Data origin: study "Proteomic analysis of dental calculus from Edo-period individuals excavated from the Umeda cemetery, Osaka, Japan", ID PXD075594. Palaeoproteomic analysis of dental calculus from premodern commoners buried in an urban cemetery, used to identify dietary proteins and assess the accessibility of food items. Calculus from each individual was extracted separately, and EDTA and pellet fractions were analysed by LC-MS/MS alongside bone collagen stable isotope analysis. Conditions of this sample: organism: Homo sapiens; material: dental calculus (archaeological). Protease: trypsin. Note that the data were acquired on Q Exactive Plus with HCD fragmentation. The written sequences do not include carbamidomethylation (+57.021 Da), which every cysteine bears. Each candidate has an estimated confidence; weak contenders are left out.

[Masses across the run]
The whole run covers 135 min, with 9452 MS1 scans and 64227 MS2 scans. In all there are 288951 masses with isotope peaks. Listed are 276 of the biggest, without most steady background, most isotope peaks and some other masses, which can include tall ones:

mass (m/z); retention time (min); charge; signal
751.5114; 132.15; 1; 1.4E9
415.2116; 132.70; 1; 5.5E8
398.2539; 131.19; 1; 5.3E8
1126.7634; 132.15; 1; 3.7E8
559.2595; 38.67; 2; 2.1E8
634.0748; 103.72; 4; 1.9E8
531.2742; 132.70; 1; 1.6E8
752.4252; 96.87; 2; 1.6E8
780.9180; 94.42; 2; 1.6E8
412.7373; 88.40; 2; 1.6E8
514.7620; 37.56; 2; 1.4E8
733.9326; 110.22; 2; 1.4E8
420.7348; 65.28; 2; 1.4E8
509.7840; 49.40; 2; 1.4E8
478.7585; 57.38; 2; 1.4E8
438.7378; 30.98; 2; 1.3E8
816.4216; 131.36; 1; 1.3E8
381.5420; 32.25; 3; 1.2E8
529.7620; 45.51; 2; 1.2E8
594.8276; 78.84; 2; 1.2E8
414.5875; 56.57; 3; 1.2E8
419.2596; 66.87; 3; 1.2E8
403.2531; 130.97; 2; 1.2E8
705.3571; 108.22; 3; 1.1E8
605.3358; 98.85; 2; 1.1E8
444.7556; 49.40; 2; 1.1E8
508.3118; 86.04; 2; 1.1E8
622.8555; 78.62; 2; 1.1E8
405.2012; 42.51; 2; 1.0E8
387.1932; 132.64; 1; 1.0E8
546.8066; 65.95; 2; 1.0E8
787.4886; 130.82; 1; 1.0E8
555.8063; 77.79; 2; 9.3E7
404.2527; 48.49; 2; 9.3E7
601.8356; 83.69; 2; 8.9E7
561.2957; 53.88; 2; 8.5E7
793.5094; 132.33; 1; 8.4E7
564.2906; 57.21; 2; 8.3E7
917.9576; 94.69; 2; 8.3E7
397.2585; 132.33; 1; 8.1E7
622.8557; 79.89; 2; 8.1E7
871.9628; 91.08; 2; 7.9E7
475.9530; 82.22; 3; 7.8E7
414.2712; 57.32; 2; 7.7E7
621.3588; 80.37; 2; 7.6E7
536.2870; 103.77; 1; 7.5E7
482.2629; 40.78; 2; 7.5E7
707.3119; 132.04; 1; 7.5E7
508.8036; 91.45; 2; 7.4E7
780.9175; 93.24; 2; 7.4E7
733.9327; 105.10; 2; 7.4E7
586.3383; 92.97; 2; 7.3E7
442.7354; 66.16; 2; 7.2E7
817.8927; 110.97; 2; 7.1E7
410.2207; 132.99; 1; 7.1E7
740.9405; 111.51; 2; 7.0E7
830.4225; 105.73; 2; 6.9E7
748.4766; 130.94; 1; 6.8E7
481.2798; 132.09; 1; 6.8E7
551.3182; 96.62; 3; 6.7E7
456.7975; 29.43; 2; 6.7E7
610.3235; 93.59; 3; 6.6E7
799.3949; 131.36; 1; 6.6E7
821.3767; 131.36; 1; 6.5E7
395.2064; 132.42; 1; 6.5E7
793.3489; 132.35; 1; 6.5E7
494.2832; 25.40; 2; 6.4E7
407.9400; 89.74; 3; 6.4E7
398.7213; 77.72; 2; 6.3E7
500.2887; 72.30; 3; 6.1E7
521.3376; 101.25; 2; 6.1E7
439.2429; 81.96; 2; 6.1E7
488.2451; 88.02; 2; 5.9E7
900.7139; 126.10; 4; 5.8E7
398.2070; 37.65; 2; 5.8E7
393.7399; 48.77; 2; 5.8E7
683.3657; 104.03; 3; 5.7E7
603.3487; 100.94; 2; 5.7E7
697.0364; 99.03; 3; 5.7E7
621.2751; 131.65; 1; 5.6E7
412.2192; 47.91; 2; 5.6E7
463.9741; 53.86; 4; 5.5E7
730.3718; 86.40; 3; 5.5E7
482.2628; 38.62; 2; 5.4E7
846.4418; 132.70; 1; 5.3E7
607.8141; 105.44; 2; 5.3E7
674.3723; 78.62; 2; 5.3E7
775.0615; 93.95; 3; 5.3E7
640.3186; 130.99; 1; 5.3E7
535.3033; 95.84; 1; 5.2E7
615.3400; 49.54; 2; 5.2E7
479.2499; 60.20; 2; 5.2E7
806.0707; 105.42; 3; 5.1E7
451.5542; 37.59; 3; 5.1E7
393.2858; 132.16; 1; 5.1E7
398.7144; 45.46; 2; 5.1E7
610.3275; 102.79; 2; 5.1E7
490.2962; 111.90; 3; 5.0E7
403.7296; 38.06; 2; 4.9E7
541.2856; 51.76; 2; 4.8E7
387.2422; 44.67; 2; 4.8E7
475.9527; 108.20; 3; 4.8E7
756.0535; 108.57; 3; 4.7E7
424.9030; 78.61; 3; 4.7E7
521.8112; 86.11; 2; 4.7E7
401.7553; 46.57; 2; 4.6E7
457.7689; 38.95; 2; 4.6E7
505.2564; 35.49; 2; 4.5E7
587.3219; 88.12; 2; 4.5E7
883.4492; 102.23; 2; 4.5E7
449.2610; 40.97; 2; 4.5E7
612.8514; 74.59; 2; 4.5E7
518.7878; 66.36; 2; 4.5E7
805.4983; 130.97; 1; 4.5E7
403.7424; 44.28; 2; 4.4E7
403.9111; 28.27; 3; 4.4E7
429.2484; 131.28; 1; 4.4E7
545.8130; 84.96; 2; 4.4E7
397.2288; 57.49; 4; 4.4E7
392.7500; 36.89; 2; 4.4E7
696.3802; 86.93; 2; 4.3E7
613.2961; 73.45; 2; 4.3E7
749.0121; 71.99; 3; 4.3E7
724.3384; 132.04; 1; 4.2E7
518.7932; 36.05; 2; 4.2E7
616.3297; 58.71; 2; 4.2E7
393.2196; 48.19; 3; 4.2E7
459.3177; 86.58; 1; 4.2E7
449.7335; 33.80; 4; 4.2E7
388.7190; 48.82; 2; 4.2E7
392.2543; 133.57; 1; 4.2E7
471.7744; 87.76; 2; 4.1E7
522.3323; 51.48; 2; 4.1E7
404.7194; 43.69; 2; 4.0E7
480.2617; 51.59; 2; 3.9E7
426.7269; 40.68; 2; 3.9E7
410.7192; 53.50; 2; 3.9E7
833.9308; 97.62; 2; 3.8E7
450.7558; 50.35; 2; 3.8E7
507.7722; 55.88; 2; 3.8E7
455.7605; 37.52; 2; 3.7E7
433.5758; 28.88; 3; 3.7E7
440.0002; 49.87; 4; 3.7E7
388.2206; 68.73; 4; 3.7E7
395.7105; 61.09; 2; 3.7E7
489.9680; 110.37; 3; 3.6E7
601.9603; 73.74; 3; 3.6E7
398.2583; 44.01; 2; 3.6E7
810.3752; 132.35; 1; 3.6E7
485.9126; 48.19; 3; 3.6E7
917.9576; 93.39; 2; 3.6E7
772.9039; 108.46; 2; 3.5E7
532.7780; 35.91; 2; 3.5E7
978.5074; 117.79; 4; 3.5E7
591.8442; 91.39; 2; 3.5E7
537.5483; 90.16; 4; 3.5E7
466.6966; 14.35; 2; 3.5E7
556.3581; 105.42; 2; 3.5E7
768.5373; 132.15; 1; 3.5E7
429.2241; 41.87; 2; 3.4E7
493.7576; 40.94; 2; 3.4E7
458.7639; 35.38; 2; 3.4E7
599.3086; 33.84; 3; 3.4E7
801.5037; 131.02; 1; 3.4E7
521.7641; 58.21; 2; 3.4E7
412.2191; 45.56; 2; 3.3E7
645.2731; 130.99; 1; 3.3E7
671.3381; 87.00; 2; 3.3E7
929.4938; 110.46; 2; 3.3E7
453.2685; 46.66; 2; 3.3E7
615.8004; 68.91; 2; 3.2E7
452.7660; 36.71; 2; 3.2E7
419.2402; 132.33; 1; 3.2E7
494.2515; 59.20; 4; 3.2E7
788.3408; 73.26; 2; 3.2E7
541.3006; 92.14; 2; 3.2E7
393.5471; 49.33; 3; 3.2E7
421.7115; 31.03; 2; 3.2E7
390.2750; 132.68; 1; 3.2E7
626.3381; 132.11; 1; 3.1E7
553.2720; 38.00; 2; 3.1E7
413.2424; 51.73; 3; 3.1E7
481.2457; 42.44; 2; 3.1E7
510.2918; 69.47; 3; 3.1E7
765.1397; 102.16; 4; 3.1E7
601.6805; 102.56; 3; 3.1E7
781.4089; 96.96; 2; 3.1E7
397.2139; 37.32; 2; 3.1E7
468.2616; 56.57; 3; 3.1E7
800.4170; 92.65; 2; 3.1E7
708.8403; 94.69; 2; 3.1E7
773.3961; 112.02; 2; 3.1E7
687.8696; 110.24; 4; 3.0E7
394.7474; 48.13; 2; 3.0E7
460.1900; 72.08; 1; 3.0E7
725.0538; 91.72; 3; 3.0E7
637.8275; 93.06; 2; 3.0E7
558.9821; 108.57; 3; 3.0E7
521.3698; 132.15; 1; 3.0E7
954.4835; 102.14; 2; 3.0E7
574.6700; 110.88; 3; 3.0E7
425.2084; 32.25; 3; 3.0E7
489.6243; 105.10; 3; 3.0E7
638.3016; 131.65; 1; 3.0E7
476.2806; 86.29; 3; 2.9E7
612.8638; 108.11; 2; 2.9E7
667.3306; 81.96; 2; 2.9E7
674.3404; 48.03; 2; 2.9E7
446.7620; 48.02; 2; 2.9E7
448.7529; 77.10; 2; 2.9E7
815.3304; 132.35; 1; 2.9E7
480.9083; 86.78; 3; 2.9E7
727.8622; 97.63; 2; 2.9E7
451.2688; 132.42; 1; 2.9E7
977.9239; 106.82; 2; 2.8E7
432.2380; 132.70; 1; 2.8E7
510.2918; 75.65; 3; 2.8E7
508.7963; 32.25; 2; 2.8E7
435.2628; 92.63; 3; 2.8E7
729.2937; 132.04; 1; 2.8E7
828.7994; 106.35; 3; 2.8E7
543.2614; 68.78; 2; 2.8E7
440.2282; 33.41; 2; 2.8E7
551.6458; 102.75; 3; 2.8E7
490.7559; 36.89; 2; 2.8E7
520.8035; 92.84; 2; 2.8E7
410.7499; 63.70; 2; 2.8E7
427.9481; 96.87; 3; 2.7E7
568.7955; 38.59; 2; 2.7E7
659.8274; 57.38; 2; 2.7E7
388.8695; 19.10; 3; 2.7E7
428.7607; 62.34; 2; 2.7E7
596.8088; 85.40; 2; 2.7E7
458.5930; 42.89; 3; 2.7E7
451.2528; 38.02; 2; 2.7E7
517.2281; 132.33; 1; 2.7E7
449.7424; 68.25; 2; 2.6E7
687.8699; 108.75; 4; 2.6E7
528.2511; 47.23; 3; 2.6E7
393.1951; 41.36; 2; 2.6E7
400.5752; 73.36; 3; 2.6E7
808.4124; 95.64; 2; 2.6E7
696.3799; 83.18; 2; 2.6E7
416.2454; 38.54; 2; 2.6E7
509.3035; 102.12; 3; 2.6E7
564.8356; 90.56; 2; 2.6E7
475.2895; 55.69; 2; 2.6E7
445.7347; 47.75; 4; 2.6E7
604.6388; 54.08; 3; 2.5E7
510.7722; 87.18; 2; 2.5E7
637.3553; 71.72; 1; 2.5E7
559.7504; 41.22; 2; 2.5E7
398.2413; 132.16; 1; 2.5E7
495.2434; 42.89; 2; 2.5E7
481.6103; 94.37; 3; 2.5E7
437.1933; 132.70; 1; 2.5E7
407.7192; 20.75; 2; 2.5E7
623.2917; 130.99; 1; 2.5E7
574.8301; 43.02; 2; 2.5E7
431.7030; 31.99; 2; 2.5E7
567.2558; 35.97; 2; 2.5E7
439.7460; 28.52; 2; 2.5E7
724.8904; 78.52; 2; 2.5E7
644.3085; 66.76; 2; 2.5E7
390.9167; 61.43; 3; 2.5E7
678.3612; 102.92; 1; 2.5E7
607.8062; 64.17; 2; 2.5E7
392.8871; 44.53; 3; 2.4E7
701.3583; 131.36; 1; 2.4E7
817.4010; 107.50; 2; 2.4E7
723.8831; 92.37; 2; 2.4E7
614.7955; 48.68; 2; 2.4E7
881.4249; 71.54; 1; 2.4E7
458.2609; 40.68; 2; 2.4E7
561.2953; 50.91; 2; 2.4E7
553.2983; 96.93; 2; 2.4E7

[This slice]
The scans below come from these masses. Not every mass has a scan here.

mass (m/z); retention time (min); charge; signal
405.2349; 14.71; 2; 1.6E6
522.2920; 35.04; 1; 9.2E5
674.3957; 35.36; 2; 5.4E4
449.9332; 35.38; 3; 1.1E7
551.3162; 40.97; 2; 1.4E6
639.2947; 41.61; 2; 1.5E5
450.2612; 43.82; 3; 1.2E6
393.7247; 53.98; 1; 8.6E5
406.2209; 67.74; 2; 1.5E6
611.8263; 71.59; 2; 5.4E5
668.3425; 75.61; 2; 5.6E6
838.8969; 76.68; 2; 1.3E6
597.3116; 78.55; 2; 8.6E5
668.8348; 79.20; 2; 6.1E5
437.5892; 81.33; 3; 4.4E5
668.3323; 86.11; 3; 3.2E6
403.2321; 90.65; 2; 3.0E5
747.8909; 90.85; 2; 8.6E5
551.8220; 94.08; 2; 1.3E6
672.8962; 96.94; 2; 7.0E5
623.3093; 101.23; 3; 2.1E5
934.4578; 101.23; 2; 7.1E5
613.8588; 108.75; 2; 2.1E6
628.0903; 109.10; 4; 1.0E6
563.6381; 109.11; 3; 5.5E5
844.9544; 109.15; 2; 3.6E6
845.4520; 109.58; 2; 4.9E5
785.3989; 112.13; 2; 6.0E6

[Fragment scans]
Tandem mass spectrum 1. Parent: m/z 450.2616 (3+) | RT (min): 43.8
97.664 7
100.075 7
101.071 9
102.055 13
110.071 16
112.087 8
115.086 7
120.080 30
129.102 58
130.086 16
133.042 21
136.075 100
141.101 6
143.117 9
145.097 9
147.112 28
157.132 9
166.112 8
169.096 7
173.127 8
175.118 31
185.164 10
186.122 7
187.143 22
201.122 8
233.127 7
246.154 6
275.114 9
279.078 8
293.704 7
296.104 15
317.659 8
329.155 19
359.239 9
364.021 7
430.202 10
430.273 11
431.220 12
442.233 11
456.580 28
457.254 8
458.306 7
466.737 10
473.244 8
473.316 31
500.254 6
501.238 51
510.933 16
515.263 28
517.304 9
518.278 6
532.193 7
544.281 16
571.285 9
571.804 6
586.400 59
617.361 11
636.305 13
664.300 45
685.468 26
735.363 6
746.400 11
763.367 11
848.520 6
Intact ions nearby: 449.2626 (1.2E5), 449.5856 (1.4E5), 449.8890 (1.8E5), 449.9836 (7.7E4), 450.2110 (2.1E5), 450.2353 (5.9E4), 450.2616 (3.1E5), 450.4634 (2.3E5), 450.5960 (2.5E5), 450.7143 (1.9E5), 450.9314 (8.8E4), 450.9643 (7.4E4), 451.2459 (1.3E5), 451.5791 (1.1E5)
Labelled peaks:
R-NH3 immonium: 112.09
y1-H2O+: 129.10
y1-NH3+: 130.09
Y immonium: 136.08
y1+: 147.11
y2-NH3+: 201.12
y5++: 293.70
b3+: 329.16
b4+: 430.20
a5+: 473.24
y4+: 473.32
b5+: 501.24
y5+: 586.40
a6+: 636.31
b6+: 664.30
y6+: 685.47
b7+: 763.37
Call: RGN[Deamidated]TAYVLVRAK (98%)

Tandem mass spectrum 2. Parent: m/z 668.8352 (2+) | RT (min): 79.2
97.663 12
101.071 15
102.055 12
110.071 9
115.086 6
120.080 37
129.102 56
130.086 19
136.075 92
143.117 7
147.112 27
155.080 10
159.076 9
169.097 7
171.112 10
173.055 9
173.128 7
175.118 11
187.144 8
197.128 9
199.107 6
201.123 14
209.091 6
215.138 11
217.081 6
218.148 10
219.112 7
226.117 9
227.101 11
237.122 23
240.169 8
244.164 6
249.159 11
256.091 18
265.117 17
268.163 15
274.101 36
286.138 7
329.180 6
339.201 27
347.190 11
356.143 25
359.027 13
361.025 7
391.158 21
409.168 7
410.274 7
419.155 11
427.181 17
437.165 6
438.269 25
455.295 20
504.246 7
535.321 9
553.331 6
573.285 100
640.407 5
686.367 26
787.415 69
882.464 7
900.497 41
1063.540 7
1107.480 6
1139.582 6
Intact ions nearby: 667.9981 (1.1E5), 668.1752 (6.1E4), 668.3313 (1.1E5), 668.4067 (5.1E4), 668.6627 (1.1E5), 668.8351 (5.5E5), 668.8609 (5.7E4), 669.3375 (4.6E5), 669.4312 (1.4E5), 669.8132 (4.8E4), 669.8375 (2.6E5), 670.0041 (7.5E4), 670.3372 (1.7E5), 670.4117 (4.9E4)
Labelled peaks:
E immonium: 102.06
y1-H2O+: 129.10
y1-NH3+: 130.09
Y immonium: 136.08
y1+: 147.11
b2+: 173.06
int(LT-CO): 187.14
int(LT-H2O): 197.13
int(PE-CO): 199.11
y2-NH3+: 201.12
int(PE-H2O): 209.09
int(LT): 215.14
int(DT): 217.08
y2+: 218.15
int(PE): 227.10
int(TY-CO): 237.12
b3-H2O+: 256.09
int(TY): 265.12
b3+: 274.10
y3-H2O+: 329.18
y3+: 347.19
int(PEQ[Deamidated]): 356.14
a4+: 409.17
b4-H2O+: 419.16
int(PEQ[Deamidated]A): 427.18
b4+: 437.17
y5+: 573.29
y6+: 686.37
y7+: 787.42
y8+: 900.50
Call: GDTYLTLPEQ[Deamidated]AK (99%)

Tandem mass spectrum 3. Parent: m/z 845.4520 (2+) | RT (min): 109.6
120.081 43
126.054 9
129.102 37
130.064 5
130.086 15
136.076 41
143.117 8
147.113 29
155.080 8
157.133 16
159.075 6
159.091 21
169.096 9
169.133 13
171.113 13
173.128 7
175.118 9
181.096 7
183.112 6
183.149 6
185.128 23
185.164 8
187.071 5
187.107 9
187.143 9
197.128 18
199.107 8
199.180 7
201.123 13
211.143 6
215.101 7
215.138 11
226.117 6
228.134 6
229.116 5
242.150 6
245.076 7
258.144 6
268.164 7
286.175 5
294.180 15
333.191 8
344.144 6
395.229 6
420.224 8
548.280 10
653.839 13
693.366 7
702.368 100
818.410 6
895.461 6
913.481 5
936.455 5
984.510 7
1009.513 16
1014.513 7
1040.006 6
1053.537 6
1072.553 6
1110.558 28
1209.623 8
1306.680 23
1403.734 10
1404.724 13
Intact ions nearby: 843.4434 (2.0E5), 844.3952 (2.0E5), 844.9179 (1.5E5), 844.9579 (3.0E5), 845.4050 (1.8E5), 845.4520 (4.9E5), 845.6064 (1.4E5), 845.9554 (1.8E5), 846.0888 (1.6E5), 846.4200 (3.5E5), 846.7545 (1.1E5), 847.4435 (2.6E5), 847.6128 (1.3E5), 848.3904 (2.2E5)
Labelled peaks:
F immonium: 120.08
y1-H2O+: 129.10
y1-NH3+: 130.09
int(LG-CO): 143.12
y1+: 147.11
a2+: 157.13
int(TG): 159.08
W immonium: 159.09
int(PV-CO): 169.13
int(LG): 171.11
int(VT-CO): 173.13
int(TP-H2O): 181.10
int(VT-H2O): 183.11
b2+: 185.13
int(LT-CO): 187.14
int(PV): 197.13
int(TP): 199.11
int(VT): 201.12
int(LT): 215.14
int(LGA): 242.15
int(VTG): 258.14
b3-H2O+: 268.16
b3+: 286.18
int(PPV): 294.18
y2+: 333.19
int(TPPV): 395.23
y3+: 420.22
y5+: 548.28
y13++: 653.84
y14-H2O++: 693.37
y14++: 702.37
y8+: 895.46
y10+: 1009.51
y11+: 1110.56
y12+: 1209.62
y13+: 1306.68
y14+: 1403.73
Call: ALTPPVTGGFSLGASWK with an M+1 precursor (99%)

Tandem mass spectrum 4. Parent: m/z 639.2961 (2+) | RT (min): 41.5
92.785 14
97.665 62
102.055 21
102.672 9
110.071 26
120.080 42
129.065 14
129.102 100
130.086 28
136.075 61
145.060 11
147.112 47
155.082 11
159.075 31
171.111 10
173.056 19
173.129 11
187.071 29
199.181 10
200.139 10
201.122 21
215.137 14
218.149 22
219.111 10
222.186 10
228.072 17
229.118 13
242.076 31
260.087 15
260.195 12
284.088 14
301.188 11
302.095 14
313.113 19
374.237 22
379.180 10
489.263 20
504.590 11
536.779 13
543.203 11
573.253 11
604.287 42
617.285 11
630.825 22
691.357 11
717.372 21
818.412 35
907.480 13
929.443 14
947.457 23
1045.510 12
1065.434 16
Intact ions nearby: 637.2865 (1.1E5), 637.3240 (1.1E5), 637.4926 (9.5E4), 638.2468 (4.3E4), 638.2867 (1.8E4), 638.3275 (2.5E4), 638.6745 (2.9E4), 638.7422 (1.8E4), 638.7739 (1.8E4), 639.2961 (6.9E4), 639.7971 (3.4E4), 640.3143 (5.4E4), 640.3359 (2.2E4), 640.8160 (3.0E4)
Labelled peaks:
E immonium: 102.06
y1-H2O+: 129.10
y1-NH3+: 130.09
a2+: 145.06
y1+: 147.11
b2+: 173.06
b3-H2O+: 242.08
b3+: 260.09
y2+: 260.20
b4-H2O+: 313.11
y3+: 374.24
y4+: 489.26
b6-H2O+: 543.20
y5+: 604.29
y6+: 717.37
y7+: 818.41
y8-H2O+: 929.44
y8+: 947.46
Call: DGSAETLDDNIK (99%)

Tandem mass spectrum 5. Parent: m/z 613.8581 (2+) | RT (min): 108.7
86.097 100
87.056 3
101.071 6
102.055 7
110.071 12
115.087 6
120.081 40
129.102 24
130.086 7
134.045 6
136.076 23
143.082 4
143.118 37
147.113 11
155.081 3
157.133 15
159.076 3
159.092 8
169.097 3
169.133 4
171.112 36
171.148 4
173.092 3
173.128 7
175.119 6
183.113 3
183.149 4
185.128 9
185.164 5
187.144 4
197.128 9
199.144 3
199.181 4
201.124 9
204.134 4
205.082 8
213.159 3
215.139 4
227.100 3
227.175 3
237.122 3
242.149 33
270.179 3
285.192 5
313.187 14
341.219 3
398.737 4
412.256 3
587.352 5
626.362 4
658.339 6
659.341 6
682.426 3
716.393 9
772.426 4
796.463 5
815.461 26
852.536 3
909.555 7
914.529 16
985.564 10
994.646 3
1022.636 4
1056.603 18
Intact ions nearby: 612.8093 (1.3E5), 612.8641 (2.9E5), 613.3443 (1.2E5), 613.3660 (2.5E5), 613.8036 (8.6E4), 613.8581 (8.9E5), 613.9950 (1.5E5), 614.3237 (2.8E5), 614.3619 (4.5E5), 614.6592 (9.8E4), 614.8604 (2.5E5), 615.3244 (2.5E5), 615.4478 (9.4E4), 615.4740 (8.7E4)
Labelled peaks:
L/I immonium: 86.10
E immonium: 102.06
int(AA-CO): 115.09
y1+: 134.05
int(AA): 143.08
a2+: 143.12
int(LA-CO): 157.13
b2+: 171.11
int(VV-CO): 171.15
int(LA): 185.13
int(VV): 199.14
int(LL-CO): 199.18
y2+: 205.08
int(LL): 227.18
b3+: 242.15
int(AVV): 270.18
a4+: 285.19
b4+: 313.19
int(VAAV): 341.22
b8++: 398.74
b5+: 412.26
y5+: 587.35
y6+: 716.39
b8+: 796.46
y7+: 815.46
b9+: 909.56
y8+: 914.53
y9+: 985.56
a10+: 994.65
b10+: 1022.64
y10+: 1056.60
Call: AVAAVVERLLAD (99%)

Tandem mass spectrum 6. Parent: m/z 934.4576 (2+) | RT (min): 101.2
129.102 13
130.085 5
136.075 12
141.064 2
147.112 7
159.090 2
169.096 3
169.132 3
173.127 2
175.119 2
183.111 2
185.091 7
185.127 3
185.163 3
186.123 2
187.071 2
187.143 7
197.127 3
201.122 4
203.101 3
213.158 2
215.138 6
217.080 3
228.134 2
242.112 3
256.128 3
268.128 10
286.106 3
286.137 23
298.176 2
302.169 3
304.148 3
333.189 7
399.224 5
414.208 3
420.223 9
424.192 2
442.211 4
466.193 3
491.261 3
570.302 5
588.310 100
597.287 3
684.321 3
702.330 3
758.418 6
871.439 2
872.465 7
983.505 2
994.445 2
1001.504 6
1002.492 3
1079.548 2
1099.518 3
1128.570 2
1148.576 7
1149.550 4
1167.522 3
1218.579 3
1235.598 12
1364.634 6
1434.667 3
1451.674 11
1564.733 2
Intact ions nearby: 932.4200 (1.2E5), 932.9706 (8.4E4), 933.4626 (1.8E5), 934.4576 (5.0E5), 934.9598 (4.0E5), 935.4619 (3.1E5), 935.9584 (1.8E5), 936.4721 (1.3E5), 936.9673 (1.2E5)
Labelled peaks:
y1-H2O+: 129.10
y1-NH3+: 130.09
y1+: 147.11
W immonium: 159.09
int(PA): 169.10
int(LS-CO): 173.13
int(LS-H2O): 183.11
b2-H2O+: 185.09
int(TL-CO): 187.14
int(TL-H2O): 197.13
int(LS): 201.12
b2+: 203.10
int(TL): 215.14
int(SE): 217.08
int(PAS): 256.13
b3-H2O+: 286.14
int(TLS): 302.17
b3+: 304.15
y2+: 333.19
b4-H2O+: 399.22
y3+: 420.22
y4+: 491.26
y5-H2O+: 570.30
y5+: 588.31
b7-H2O+: 702.33
y7+: 758.42
y8+: 872.47
y9-H2O+: 983.51
y9+: 1001.50
y10+: 1148.58
b11+: 1167.52
y11-NH3+: 1218.58
y11+: 1235.60
y12+: 1364.63
y13-NH3+: 1434.67
y13+: 1451.67
y14+: 1564.73
Call: TTTLSESFENGIPASWK (99%)

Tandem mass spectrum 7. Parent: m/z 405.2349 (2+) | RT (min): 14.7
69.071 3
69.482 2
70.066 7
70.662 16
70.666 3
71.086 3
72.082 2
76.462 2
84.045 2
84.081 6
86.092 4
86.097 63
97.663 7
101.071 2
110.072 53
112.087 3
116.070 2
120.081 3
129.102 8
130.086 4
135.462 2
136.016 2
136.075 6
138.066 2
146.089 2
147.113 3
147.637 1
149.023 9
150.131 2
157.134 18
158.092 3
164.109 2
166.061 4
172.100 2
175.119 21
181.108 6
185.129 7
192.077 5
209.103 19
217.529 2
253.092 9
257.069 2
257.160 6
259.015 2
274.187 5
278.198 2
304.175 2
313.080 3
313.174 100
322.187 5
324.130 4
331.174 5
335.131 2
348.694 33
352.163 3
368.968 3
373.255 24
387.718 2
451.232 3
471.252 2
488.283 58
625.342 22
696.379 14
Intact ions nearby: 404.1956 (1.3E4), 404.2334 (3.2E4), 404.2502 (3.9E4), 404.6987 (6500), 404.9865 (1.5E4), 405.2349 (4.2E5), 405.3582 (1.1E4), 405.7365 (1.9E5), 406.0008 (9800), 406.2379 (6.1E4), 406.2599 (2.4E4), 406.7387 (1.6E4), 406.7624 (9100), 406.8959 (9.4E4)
Labelled peaks:
V immonium: 72.08
L/I immonium: 86.10
H immonium: 110.07
R-NH3 immonium: 112.09
a2+: 157.13
y1-NH3+: 158.09
y1+: 175.12
int(AH-CO): 181.11
b2+: 185.13
int(AH): 209.10
int(HD): 253.09
y2-NH3+: 257.16
y2+: 274.19
b3-H2O+: 304.18
y5++: 313.17
b3+: 322.19
int(AHD): 324.13
y6++: 348.69
int(HDV): 352.16
y3+: 373.26
int(HDVV): 451.23
y4-NH3+: 471.25
y4+: 488.28
y5+: 625.34
y6+: 696.38
Call: IAHDVVR (99%)

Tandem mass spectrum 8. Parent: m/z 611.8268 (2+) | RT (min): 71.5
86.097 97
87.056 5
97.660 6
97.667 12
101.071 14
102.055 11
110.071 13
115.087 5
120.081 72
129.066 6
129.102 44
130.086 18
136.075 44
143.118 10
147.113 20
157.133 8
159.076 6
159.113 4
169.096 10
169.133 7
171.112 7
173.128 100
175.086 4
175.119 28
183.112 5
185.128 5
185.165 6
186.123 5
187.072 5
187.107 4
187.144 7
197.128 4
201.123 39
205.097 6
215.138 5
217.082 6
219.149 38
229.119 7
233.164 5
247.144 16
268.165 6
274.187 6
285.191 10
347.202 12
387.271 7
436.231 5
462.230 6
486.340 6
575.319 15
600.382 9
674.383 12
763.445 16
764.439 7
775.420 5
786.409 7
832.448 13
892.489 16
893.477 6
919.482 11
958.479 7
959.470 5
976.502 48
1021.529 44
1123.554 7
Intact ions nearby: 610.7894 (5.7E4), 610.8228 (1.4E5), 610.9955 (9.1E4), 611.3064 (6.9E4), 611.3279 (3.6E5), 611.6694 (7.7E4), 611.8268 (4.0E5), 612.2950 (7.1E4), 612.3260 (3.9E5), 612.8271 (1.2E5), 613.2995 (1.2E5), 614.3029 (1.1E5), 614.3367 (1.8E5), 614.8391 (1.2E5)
Labelled peaks:
L/I immonium: 86.10
F immonium: 120.08
y1+: 175.12
a2+: 219.15
b2+: 247.14
y3+: 347.20
y4+: 462.23
y5+: 575.32
y6+: 674.38
y7+: 775.42
y8+: 832.45
y9+: 919.48
y10-H2O+: 958.48
b10-H2O+: 959.47
y10+: 976.50
y11+: 1123.55
Call: VFGSGTVLDTAR (99%)

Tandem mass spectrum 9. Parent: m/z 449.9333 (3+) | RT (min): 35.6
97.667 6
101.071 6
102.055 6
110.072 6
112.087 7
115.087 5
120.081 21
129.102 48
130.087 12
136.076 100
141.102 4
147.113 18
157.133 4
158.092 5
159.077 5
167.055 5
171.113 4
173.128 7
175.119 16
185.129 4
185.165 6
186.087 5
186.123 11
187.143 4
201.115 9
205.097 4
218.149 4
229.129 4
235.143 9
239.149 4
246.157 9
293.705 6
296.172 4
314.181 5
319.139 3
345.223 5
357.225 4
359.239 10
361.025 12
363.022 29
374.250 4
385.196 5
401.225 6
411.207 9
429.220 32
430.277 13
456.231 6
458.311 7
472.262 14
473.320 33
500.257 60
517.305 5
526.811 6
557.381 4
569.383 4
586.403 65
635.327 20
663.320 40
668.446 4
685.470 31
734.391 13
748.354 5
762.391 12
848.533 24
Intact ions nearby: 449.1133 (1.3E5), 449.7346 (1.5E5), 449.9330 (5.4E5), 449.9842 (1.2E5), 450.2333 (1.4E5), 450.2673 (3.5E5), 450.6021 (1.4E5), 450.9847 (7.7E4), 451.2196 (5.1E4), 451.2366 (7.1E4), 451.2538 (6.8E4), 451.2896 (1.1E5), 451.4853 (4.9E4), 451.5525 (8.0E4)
Relative to scan 1, the neutral mass is about 0.98 Da lighter. The peaks in common include scan 1's y1+, y4+, y5+, y5++ and y6+. Shifted by that mass: that scan's b4+ to 429.22, b5+ to 500.26, b6+ to 663.32, b7+ to 762.39.
Labelled peaks:
R-NH3 immonium: 112.09
y1-H2O+: 129.10
y1-NH3+: 130.09
Y immonium: 136.08
y1+: 147.11
y2+: 218.15
y5++: 293.71
y3-NH3+: 357.23
y3+: 374.25
a4+: 401.23
b4-H2O+: 411.21
b4+: 429.22
a5+: 472.26
y4+: 473.32
b5+: 500.26
y5+: 586.40
a6+: 635.33
b6+: 663.32
y6-NH3+: 668.45
y6+: 685.47
a7+: 734.39
b7+: 762.39
y7+: 848.53
Call: RGNTAYVLVRAK (99%)

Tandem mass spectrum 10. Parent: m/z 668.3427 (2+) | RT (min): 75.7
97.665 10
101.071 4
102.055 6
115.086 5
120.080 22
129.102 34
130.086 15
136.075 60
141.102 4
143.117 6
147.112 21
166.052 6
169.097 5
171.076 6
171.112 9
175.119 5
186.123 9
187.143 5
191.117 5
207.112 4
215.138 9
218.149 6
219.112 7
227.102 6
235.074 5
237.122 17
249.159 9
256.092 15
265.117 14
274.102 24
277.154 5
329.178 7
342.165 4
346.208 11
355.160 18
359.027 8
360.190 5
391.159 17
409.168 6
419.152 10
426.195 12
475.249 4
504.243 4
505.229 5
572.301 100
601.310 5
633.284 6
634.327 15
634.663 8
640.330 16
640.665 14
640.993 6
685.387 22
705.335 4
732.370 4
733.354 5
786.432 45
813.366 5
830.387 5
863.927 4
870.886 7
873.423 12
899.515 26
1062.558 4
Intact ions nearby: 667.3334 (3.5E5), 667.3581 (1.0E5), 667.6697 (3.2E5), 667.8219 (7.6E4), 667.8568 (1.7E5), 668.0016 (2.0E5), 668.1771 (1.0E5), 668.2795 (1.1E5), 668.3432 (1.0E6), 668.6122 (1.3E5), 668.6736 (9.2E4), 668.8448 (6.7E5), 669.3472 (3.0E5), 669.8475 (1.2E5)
Relative to scan 2, this peptide measures about 0.98 Da lighter. The peaks in common include that scan's b3+, y1+ and y2+. Shifted by that mass: scan 2's y3+ to 346.21, y5+ to 572.30, y6+ to 685.39, y7+ to 786.43, y8+ to 899.52.
Labelled peaks:
Q immonium: 101.07
E immonium: 102.06
y1-H2O+: 129.10
y1-NH3+: 130.09
Y immonium: 136.08
y1+: 147.11
int(LT-CO): 187.14
int(LT): 215.14
y2+: 218.15
int(PE): 227.10
int(TY-CO): 237.12
int(YL-CO): 249.16
b3-H2O+: 256.09
int(TY): 265.12
b3+: 274.10
int(YL): 277.15
y3-NH3+: 329.18
y3+: 346.21
int(PEQ): 355.16
b4-H2O+: 419.15
int(PEQA): 426.20
y4+: 475.25
y5+: 572.30
b6-H2O+: 633.28
y6+: 685.39
y7+: 786.43
y8+: 899.52
Call: GDTYLTLPEQAK (99%)

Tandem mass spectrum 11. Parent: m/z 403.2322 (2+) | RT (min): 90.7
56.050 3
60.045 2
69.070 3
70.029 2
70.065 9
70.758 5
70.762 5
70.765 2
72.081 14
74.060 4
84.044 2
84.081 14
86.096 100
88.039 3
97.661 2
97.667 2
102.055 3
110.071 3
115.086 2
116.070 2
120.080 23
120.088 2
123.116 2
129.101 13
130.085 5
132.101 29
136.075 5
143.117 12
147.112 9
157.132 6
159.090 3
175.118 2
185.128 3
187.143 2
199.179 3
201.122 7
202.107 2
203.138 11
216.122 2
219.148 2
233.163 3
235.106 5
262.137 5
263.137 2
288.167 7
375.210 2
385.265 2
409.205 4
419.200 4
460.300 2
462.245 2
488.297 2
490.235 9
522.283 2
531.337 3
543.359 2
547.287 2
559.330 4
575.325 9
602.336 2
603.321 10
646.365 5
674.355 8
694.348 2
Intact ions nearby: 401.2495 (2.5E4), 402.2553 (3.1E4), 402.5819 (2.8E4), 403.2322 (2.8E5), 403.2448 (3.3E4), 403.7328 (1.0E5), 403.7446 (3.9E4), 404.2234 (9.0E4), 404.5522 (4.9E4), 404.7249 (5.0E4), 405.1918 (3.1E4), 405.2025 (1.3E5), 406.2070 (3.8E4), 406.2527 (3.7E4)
Labelled peaks:
L/I immonium: 86.10
a1+: 88.04
F immonium: 120.08
y1+: 132.10
y2-H2O+: 185.13
y2+: 203.14
a2+: 235.11
int(FRA): 375.21
b3+: 419.20
a4+: 462.25
int(FRAI): 488.30
b4+: 490.24
y5+: 543.36
a5+: 575.33
b5+: 603.32
a6+: 646.37
b6+: 674.36
Call: DFRAIAI (90%)

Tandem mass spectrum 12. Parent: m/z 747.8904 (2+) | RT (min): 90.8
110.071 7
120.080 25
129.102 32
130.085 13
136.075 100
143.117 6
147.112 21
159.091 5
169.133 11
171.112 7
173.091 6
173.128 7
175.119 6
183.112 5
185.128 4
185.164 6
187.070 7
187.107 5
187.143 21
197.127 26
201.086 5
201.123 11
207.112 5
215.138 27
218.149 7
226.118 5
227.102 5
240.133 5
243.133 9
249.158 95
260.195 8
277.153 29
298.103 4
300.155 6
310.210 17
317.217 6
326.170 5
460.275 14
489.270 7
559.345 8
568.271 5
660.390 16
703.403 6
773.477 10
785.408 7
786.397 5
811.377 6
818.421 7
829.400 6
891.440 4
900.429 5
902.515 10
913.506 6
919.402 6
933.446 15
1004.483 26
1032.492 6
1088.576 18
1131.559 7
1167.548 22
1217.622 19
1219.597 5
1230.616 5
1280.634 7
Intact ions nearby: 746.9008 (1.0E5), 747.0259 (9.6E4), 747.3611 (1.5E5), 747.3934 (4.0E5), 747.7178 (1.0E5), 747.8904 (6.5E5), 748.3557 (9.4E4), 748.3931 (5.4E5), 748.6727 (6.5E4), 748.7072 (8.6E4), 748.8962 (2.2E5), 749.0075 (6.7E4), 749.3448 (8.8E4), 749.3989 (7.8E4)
Labelled peaks:
y1-H2O+: 129.10
y1-NH3+: 130.09
Y immonium: 136.08
y1+: 147.11
int(AE-CO): 173.09
int(LS-CO): 173.13
int(LS-H2O): 183.11
int(IA): 185.13
int(EG): 187.07
int(AE): 201.09
int(LS): 201.12
int(LE-CO): 215.14
int(LE): 243.13
a2+: 249.16
y2+: 260.20
b2+: 277.15
int(LEG): 300.16
y4+: 460.28
y6+: 660.39
y7+: 773.48
y8+: 902.52
y10+: 1088.58
y11+: 1217.62
Call: YLEGEELSIAEIK with an M+1 precursor (50%) or YLEGEELSIAELK with an M+1 precursor (50%)
The I/L forms fit the peaks equally well.

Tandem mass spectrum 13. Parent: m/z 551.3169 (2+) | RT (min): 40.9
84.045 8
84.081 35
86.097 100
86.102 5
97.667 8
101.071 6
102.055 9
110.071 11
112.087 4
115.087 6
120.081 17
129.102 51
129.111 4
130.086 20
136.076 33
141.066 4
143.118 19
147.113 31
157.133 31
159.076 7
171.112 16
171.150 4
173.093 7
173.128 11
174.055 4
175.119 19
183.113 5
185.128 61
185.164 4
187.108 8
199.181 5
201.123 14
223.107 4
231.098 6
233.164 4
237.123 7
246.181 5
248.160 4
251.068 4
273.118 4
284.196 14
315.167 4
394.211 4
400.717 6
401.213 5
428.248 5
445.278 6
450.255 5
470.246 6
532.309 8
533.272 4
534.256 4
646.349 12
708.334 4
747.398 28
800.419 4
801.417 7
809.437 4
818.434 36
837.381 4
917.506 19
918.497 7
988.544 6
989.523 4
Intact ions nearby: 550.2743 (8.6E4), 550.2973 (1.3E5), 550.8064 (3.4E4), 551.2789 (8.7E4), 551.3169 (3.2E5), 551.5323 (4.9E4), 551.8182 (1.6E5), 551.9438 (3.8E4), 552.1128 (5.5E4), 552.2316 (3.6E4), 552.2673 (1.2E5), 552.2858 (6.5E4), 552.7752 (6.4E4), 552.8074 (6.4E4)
Labelled peaks:
Q-NH3 immonium: 84.05
K-NH3 immonium: 84.08
L/I immonium: 86.10
Q immonium: 101.07
y1-H2O+: 129.10
y1-NH3+: 130.09
int(AV-CO): 143.12
y1+: 147.11
a2+: 157.13
int(AV): 171.11
int(AT): 173.09
b2+: 185.13
int(SGQ): 273.12
b3+: 284.20
y6-NH3++: 315.17
y8-H2O++: 400.72
y8-NH3++: 401.21
y4-NH3+: 428.25
y4+: 445.28
y9-H2O++: 450.26
y5+: 532.31
y6+: 646.35
y7+: 747.40
y8-H2O+: 800.42
y8-NH3+: 801.42
y8+: 818.43
y9+: 917.51
y10+: 988.54
Call: LAVATNSGQIK (95%)

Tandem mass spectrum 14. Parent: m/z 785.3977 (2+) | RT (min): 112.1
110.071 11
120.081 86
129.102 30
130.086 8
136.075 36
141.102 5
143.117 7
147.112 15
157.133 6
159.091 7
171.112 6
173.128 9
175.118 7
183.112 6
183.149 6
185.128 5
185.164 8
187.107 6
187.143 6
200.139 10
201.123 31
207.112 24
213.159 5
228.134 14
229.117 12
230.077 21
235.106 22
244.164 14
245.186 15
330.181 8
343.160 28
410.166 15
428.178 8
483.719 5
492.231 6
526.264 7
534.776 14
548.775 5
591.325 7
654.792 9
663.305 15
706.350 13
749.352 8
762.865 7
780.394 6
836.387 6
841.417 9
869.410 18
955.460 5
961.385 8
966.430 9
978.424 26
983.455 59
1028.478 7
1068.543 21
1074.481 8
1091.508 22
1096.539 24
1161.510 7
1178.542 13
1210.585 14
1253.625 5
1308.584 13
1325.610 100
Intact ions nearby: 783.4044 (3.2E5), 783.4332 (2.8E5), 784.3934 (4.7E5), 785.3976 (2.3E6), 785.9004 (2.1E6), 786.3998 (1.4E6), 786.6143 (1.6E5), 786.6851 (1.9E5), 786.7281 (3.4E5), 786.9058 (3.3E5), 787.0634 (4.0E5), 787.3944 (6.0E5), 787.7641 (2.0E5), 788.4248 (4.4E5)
Labelled peaks:
F immonium: 120.08
Y immonium: 136.08
int(SI-CO): 173.13
int(SI-H2O): 183.11
int(NL-CO): 200.14
int(SI): 201.12
a2+: 207.11
int(NL): 228.13
int(DI): 229.12
int(ND): 230.08
b2+: 235.11
y2+: 245.19
b3-H2O+: 330.18
int(LND): 343.16
b8-NH3++: 483.72
b8++: 492.23
b9++: 548.78
b5+: 591.33
b11-NH3++: 654.79
b11++: 663.31
b6+: 706.35
a7+: 841.42
b7+: 869.41
a8+: 955.46
b8-NH3+: 966.43
b8+: 983.46
a9+: 1068.54
b9+: 1096.54
b10+: 1210.59
b11-NH3+: 1308.58
b11+: 1325.61
Call: FSISRDYNLNDIL (99%)

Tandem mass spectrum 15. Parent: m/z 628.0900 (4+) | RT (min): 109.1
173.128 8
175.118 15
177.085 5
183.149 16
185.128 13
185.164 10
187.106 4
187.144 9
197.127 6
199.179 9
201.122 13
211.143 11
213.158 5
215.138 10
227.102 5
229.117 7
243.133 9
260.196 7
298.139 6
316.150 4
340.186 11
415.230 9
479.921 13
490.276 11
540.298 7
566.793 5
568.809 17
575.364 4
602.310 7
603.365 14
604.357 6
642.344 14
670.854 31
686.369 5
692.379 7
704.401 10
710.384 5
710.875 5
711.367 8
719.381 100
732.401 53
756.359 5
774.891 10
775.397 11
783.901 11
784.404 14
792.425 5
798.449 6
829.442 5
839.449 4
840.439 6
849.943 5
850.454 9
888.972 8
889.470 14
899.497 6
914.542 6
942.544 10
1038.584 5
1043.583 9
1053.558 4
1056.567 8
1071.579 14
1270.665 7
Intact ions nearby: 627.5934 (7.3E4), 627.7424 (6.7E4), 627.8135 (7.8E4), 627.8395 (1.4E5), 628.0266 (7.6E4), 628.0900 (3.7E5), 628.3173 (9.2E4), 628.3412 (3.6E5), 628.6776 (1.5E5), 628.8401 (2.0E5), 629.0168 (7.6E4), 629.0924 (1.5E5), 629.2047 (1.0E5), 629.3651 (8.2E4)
Labelled peaks:
int(SL-CO): 173.13
y1+: 175.12
int(PL-CO): 183.15
int(VL-CO): 185.16
int(TL-CO): 187.14
int(TL-H2O): 197.13
int(SL): 201.12
int(PL): 211.14
int(VL): 213.16
int(TL): 215.14
int(EP): 227.10
int(LE): 243.13
int(LEP): 340.19
b7++: 415.23
y13+++: 479.92
b4+: 490.28
y9++: 540.30
y10++: 568.81
a5+: 575.36
b5+: 603.37
y11++: 642.34
y12++: 670.85
a6+: 704.40
y13++: 719.38
b6+: 732.40
y14-H2O++: 774.89
y14-H2O++ isotope: 775.40
y14++: 783.90
y14++ isotope: 784.40
y7-NH3+: 798.45
y15++: 840.44
y16++: 888.97
y16++ isotope: 889.47
y8-NH3+: 899.50
a8+: 914.54
b8+: 942.54
a9+: 1043.58
b9-H2O+: 1053.56
b9+: 1071.58
Call: SRFVLEPLEPGFGYTLGNSLRR with an M+1 precursor (98%)

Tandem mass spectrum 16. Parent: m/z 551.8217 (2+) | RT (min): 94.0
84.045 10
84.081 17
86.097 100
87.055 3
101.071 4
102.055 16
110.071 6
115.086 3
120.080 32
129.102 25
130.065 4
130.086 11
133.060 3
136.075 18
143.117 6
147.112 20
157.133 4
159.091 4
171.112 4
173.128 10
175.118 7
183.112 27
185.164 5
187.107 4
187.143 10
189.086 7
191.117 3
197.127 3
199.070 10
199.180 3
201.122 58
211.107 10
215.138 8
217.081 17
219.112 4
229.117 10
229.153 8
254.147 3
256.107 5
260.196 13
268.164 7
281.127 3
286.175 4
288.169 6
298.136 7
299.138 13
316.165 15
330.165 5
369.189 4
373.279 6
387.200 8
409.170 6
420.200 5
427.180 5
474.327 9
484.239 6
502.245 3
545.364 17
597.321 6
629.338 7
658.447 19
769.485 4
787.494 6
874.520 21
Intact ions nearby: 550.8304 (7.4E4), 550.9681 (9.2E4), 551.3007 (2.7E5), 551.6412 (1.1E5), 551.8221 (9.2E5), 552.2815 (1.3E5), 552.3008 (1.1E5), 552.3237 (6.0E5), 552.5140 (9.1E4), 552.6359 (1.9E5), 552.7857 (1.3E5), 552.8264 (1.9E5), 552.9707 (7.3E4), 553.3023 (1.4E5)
Labelled peaks:
E-H2O immonium: 84.05
K-NH3 immonium: 84.08
L/I immonium: 86.10
a1+: 102.06
y1-H2O+: 129.10
y1-NH3+: 130.09
y1+: 147.11
int(VS): 187.11
int(TI-CO): 187.14
int(SE-CO): 189.09
int(TI-H2O): 197.13
int(SE-H2O): 199.07
a2+: 201.12
b2-H2O+: 211.11
int(TI): 215.14
int(SE): 217.08
b2+: 229.12
y2+: 260.20
int(LAT-H2O): 268.16
int(LAT): 286.18
b3-H2O+: 298.14
int(SEL): 330.17
y3+: 373.28
b4-H2O+: 427.18
y4+: 474.33
y5+: 545.36
y6+: 658.45
y7-H2O+: 769.49
y7+: 787.49
y8+: 874.52
Call: EVSELATILK (99%)

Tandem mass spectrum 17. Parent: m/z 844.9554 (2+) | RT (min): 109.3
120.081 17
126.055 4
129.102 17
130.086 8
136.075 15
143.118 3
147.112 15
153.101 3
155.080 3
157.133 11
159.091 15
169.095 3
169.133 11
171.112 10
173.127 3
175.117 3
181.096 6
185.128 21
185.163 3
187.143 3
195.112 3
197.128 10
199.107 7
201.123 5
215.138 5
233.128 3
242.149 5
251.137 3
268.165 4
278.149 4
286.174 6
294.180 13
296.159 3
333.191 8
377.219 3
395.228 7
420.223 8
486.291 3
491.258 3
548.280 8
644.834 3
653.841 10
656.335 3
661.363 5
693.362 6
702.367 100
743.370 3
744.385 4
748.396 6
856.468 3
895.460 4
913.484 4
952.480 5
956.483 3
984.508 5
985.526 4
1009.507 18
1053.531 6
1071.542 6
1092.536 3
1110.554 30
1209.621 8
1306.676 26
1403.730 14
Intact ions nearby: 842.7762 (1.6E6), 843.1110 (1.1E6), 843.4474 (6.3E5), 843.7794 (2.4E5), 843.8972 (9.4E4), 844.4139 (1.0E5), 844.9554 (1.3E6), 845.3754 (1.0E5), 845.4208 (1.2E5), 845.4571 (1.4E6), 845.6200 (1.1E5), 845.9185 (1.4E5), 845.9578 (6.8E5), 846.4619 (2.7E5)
Labelled peaks:
F immonium: 120.08
y1-H2O+: 129.10
y1-NH3+: 130.09
int(LG-CO): 143.12
y1+: 147.11
a2+: 157.13
W immonium: 159.09
int(PV-CO): 169.13
int(LG): 171.11
int(VT-CO): 173.13
int(TP-H2O): 181.10
b2+: 185.13
int(LT-CO): 187.14
int(PP): 195.11
int(PV): 197.13
int(TP): 199.11
int(VT): 201.12
int(LT): 215.14
int(LGA): 242.15
b3-H2O+: 268.17
int(TPP-H2O): 278.15
b3+: 286.17
int(PPV): 294.18
int(TPP): 296.16
y2+: 333.19
int(TPPV): 395.23
y3+: 420.22
y4+: 491.26
y5+: 548.28
y13-H2O++: 644.83
y13++: 653.84
y6+: 661.36
y14-H2O++: 693.36
y14++: 702.37
y15-NH3++: 744.39
y7+: 748.40
y8+: 895.46
y9+: 952.48
y10+: 1009.51
y11-H2O+: 1092.54
y11+: 1110.55
y12+: 1209.62
y13+: 1306.68
y14+: 1403.73
Call: ALTPPVTGGFSLGASWK (99%)

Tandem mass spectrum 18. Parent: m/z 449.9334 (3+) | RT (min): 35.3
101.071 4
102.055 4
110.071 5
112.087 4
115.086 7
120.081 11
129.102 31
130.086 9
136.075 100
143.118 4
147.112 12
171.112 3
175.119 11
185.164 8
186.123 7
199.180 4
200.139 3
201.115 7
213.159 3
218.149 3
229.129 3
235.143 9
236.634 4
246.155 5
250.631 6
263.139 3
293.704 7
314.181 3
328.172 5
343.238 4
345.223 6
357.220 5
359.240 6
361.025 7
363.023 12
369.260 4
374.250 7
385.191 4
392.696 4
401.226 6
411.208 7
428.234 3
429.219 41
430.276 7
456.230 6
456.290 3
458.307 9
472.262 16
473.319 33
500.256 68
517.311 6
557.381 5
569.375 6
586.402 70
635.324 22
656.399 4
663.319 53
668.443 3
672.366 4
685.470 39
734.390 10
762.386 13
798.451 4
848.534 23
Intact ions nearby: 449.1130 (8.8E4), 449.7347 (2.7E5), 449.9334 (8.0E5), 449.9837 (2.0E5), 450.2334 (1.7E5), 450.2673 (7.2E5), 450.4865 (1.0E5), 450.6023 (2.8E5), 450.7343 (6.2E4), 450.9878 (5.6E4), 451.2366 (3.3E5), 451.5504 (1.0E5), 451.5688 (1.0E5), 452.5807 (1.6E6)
The same precursor as scan 9 and at about the same time. The peaks in common include scan 9's y1+, y2+, y3+, y4+, y5+, y5++, y6+ and y7+.
Labelled peaks:
R-NH3 immonium: 112.09
y1-H2O+: 129.10
y1-NH3+: 130.09
Y immonium: 136.08
y1+: 147.11
int(VL-CO): 185.16
y2-H2O+: 200.14
int(VL): 213.16
y2+: 218.15
int(YV-CO): 235.14
b5++: 250.63
int(YV): 263.14
y5++: 293.70
b3+: 328.17
y6++: 343.24
y3-NH3+: 357.22
int(LVR): 369.26
y3+: 374.25
a4+: 401.23
b4-H2O+: 411.21
b4+: 429.22
y4-NH3+: 456.29
a5+: 472.26
y4+: 473.32
b5+: 500.26
y5-NH3+: 569.38
y5+: 586.40
a6+: 635.32
b6+: 663.32
y6-NH3+: 668.44
y6+: 685.47
a7+: 734.39
b7+: 762.39
y7+: 848.53
Call: RGNTAYVLVRAK (99%)

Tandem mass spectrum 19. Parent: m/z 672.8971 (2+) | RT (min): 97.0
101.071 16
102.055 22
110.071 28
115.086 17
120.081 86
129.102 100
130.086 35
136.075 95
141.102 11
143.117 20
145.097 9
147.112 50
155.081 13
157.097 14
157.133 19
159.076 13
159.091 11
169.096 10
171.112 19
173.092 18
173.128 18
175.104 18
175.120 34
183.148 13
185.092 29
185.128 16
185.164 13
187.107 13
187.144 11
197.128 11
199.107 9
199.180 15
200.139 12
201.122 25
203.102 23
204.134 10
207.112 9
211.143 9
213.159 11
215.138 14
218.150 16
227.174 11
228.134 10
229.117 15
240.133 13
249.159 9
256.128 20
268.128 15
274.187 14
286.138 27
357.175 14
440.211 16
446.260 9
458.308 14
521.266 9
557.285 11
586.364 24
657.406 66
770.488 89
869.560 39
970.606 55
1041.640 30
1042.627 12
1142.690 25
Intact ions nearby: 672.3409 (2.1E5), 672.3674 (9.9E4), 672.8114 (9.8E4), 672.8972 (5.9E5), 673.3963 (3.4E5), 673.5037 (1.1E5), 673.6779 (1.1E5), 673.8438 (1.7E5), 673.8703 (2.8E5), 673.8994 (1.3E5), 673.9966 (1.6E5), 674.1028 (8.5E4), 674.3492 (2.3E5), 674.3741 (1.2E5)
Labelled peaks:
Q immonium: 101.07
a2+: 175.10
y1+: 175.12
b2-H2O+: 185.09
b2+: 203.10
y2+: 274.19
b3-H2O+: 286.14
b4-H2O+: 357.18
y4+: 458.31
b6-H2O+: 557.29
y5+: 586.36
y6+: 657.41
y7+: 770.49
y8+: 869.56
y9+: 970.61
y10+: 1041.64
y11+: 1142.69
Call: TTTATVLAQALVR (99%)

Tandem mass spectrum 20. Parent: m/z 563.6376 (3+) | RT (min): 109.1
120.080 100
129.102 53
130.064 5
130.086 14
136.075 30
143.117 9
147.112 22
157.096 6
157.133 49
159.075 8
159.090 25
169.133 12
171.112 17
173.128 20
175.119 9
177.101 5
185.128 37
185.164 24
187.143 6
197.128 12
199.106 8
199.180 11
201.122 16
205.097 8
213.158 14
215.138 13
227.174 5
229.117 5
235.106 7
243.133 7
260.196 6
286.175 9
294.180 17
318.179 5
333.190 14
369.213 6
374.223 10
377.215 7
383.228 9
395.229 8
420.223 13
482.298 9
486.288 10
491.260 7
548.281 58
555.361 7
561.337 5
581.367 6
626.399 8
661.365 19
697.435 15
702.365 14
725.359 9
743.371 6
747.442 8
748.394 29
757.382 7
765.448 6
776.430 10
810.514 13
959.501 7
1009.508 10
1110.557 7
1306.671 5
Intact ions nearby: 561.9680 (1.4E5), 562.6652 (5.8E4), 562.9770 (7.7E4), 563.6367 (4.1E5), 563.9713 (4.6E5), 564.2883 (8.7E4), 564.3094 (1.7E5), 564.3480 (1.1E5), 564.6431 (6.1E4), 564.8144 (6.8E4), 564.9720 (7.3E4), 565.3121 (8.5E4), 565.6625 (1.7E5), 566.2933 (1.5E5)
Same neutral mass as scan 17, in a different charge state and at about the same time. The peaks in common include that scan's y4+, y5+, y6+, y7+, y10+, y11+, y13+ and y14++.
Labelled peaks:
F immonium: 120.08
y1-H2O+: 129.10
y1-NH3+: 130.09
int(LG-CO): 143.12
y1+: 147.11
a2+: 157.13
int(TG): 159.08
W immonium: 159.09
int(PV-CO): 169.13
int(LG): 171.11
int(VT-CO): 173.13
int(GF-CO): 177.10
b2+: 185.13
int(LT-CO): 187.14
int(PV): 197.13
int(TP): 199.11
int(VT): 201.12
int(GF): 205.10
int(LT): 215.14
int(FS): 235.11
b3+: 286.18
int(PPV): 294.18
y2+: 333.19
b4+: 383.23
int(TPPV): 395.23
y3+: 420.22
y4+: 491.26
y5+: 548.28
b6-H2O+: 561.34
y6+: 661.37
y14++: 702.37
y7+: 748.39
b9-H2O+: 776.43
y10+: 1009.51
y11+: 1110.56
y13+: 1306.67
Call: ALTPPVTGGFSLGASWK (99%)

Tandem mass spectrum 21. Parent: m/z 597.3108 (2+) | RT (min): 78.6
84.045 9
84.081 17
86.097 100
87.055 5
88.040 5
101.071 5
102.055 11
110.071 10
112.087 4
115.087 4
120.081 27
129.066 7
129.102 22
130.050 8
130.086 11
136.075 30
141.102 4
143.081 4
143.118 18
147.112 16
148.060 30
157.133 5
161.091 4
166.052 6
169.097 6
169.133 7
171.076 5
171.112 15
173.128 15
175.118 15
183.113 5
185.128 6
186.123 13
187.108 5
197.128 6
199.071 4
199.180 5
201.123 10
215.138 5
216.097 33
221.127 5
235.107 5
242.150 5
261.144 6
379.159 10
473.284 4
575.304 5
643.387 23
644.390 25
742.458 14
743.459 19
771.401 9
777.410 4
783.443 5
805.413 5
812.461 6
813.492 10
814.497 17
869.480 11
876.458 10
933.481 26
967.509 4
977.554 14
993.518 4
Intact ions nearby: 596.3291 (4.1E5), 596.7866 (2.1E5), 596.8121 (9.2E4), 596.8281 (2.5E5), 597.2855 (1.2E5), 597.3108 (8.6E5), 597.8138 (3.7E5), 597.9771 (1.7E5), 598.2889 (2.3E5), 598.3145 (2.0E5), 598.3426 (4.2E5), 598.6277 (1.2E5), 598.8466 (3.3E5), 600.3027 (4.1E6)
Labelled peaks:
E-H2O immonium: 84.05
L/I immonium: 86.10
E immonium: 102.06
R-NH3 immonium: 112.09
y1-H2O+: 130.05
y1+: 148.06
a2+: 161.09
b2-H2O+: 171.08
int(LAG): 242.15
y2+: 261.14
b7+: 805.41
b8-CH4SO+: 812.46
b9-CH4SO+: 869.48
b8+: 876.46
b9+: 933.48
Call: STSLRM[Oxidation]LAGLE (50%)

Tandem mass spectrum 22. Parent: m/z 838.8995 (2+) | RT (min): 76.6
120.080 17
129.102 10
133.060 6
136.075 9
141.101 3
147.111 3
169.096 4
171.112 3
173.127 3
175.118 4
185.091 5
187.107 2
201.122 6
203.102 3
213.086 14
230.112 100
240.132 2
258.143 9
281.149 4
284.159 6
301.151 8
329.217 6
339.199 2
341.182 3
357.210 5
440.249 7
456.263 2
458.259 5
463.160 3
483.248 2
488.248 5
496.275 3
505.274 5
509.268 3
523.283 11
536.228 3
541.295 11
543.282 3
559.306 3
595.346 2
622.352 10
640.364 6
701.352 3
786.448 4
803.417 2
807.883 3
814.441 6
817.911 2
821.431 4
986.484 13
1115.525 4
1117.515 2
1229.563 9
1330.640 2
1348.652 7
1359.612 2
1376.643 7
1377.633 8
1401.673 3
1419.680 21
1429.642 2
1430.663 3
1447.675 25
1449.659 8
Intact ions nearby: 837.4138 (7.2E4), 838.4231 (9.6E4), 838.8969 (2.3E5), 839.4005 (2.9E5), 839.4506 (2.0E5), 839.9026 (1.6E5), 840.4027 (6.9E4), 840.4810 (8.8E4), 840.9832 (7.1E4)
Labelled peaks:
F immonium: 120.08
y1+: 133.06
int(AP-CO): 141.10
int(AP): 169.10
int(GL): 171.11
int(LS-CO): 173.13
int(LS): 201.12
y2-NH3+: 213.09
y2+: 230.11
int(GLS-H2O): 240.13
int(GLS): 258.14
y3+: 301.15
b4+: 456.26
b5+: 543.28
b7+: 701.35
a8+: 786.45
b8+: 814.44
b10+: 986.48
b11+: 1115.53
b13+: 1229.56
b14-NH3+: 1359.61
b14+: 1376.64
a15+: 1419.68
b15-H2O+: 1429.64
b15-NH3+: 1430.66
b15+: 1447.68
Call: ERGLSTGLGDEGGFAPN (99%)

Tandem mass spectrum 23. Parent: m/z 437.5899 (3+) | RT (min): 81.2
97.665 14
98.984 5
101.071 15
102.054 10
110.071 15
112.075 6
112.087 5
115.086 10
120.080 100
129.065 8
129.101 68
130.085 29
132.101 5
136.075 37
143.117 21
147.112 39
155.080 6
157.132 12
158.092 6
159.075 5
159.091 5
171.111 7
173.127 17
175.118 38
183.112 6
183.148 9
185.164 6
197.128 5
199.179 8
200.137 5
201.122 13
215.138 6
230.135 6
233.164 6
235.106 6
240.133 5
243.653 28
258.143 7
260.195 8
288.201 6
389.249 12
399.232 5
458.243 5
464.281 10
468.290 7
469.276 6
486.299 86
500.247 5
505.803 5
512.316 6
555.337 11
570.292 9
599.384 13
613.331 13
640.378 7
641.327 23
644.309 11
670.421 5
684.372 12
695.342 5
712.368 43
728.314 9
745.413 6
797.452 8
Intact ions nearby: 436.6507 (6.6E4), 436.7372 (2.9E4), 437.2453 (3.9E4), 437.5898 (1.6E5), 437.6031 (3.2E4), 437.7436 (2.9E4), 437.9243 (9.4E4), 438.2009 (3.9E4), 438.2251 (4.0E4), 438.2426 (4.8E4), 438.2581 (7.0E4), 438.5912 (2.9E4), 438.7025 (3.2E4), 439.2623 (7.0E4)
Labelled peaks:
Q immonium: 101.07
R-NH3 immonium: 112.09
y1-NH3+: 158.09
y1+: 175.12
y4++: 243.65
y2+: 288.20
y3+: 389.25
y4-H2O+: 468.29
y4-NH3+: 469.28
y4+: 486.30
b5+: 570.29
y5+: 599.38
b6+: 641.33
y6+: 670.42
a7+: 684.37
b7-NH3+: 695.34
b7+: 712.37
Call: DGRIQAALPTLR (99%)

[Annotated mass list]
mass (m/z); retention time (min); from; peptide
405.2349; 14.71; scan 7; IAHDVVR
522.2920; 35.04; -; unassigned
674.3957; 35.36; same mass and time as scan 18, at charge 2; RGNTAYVLVRAK
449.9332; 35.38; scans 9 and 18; RGNTAYVLVRAK
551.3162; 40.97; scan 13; LAVATNSGQIK
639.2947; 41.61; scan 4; DGSAETLDDNIK
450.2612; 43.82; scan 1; RGN[Deamidated]TAYVLVRAK
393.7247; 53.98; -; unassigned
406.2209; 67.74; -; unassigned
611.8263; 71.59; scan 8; VFGSGTVLDTAR
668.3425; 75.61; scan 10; GDTYLTLPEQAK
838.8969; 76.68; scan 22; ERGLSTGLGDEGGFAPN
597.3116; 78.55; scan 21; STSLRM[Oxidation]LAGLE (only a guess)
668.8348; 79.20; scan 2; GDTYLTLPEQ[Deamidated]AK
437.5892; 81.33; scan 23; DGRIQAALPTLR
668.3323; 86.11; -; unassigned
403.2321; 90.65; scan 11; DFRAIAI
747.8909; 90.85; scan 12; YLEGEELSIAEIK with an M+1 precursor (I or L uncertain)
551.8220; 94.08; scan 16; EVSELATILK
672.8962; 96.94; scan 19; TTTATVLAQALVR
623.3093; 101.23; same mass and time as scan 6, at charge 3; TTTLSESFENGIPASWK
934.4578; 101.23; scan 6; TTTLSESFENGIPASWK
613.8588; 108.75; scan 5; AVAAVVERLLAD
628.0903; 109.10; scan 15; SRFVLEPLEPGFGYTLGNSLRR with an M+1 precursor
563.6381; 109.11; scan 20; ALTPPVTGGFSLGASWK
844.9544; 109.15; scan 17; ALTPPVTGGFSLGASWK
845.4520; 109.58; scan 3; ALTPPVTGGFSLGASWK with an M+1 precursor
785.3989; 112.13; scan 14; FSISRDYNLNDIL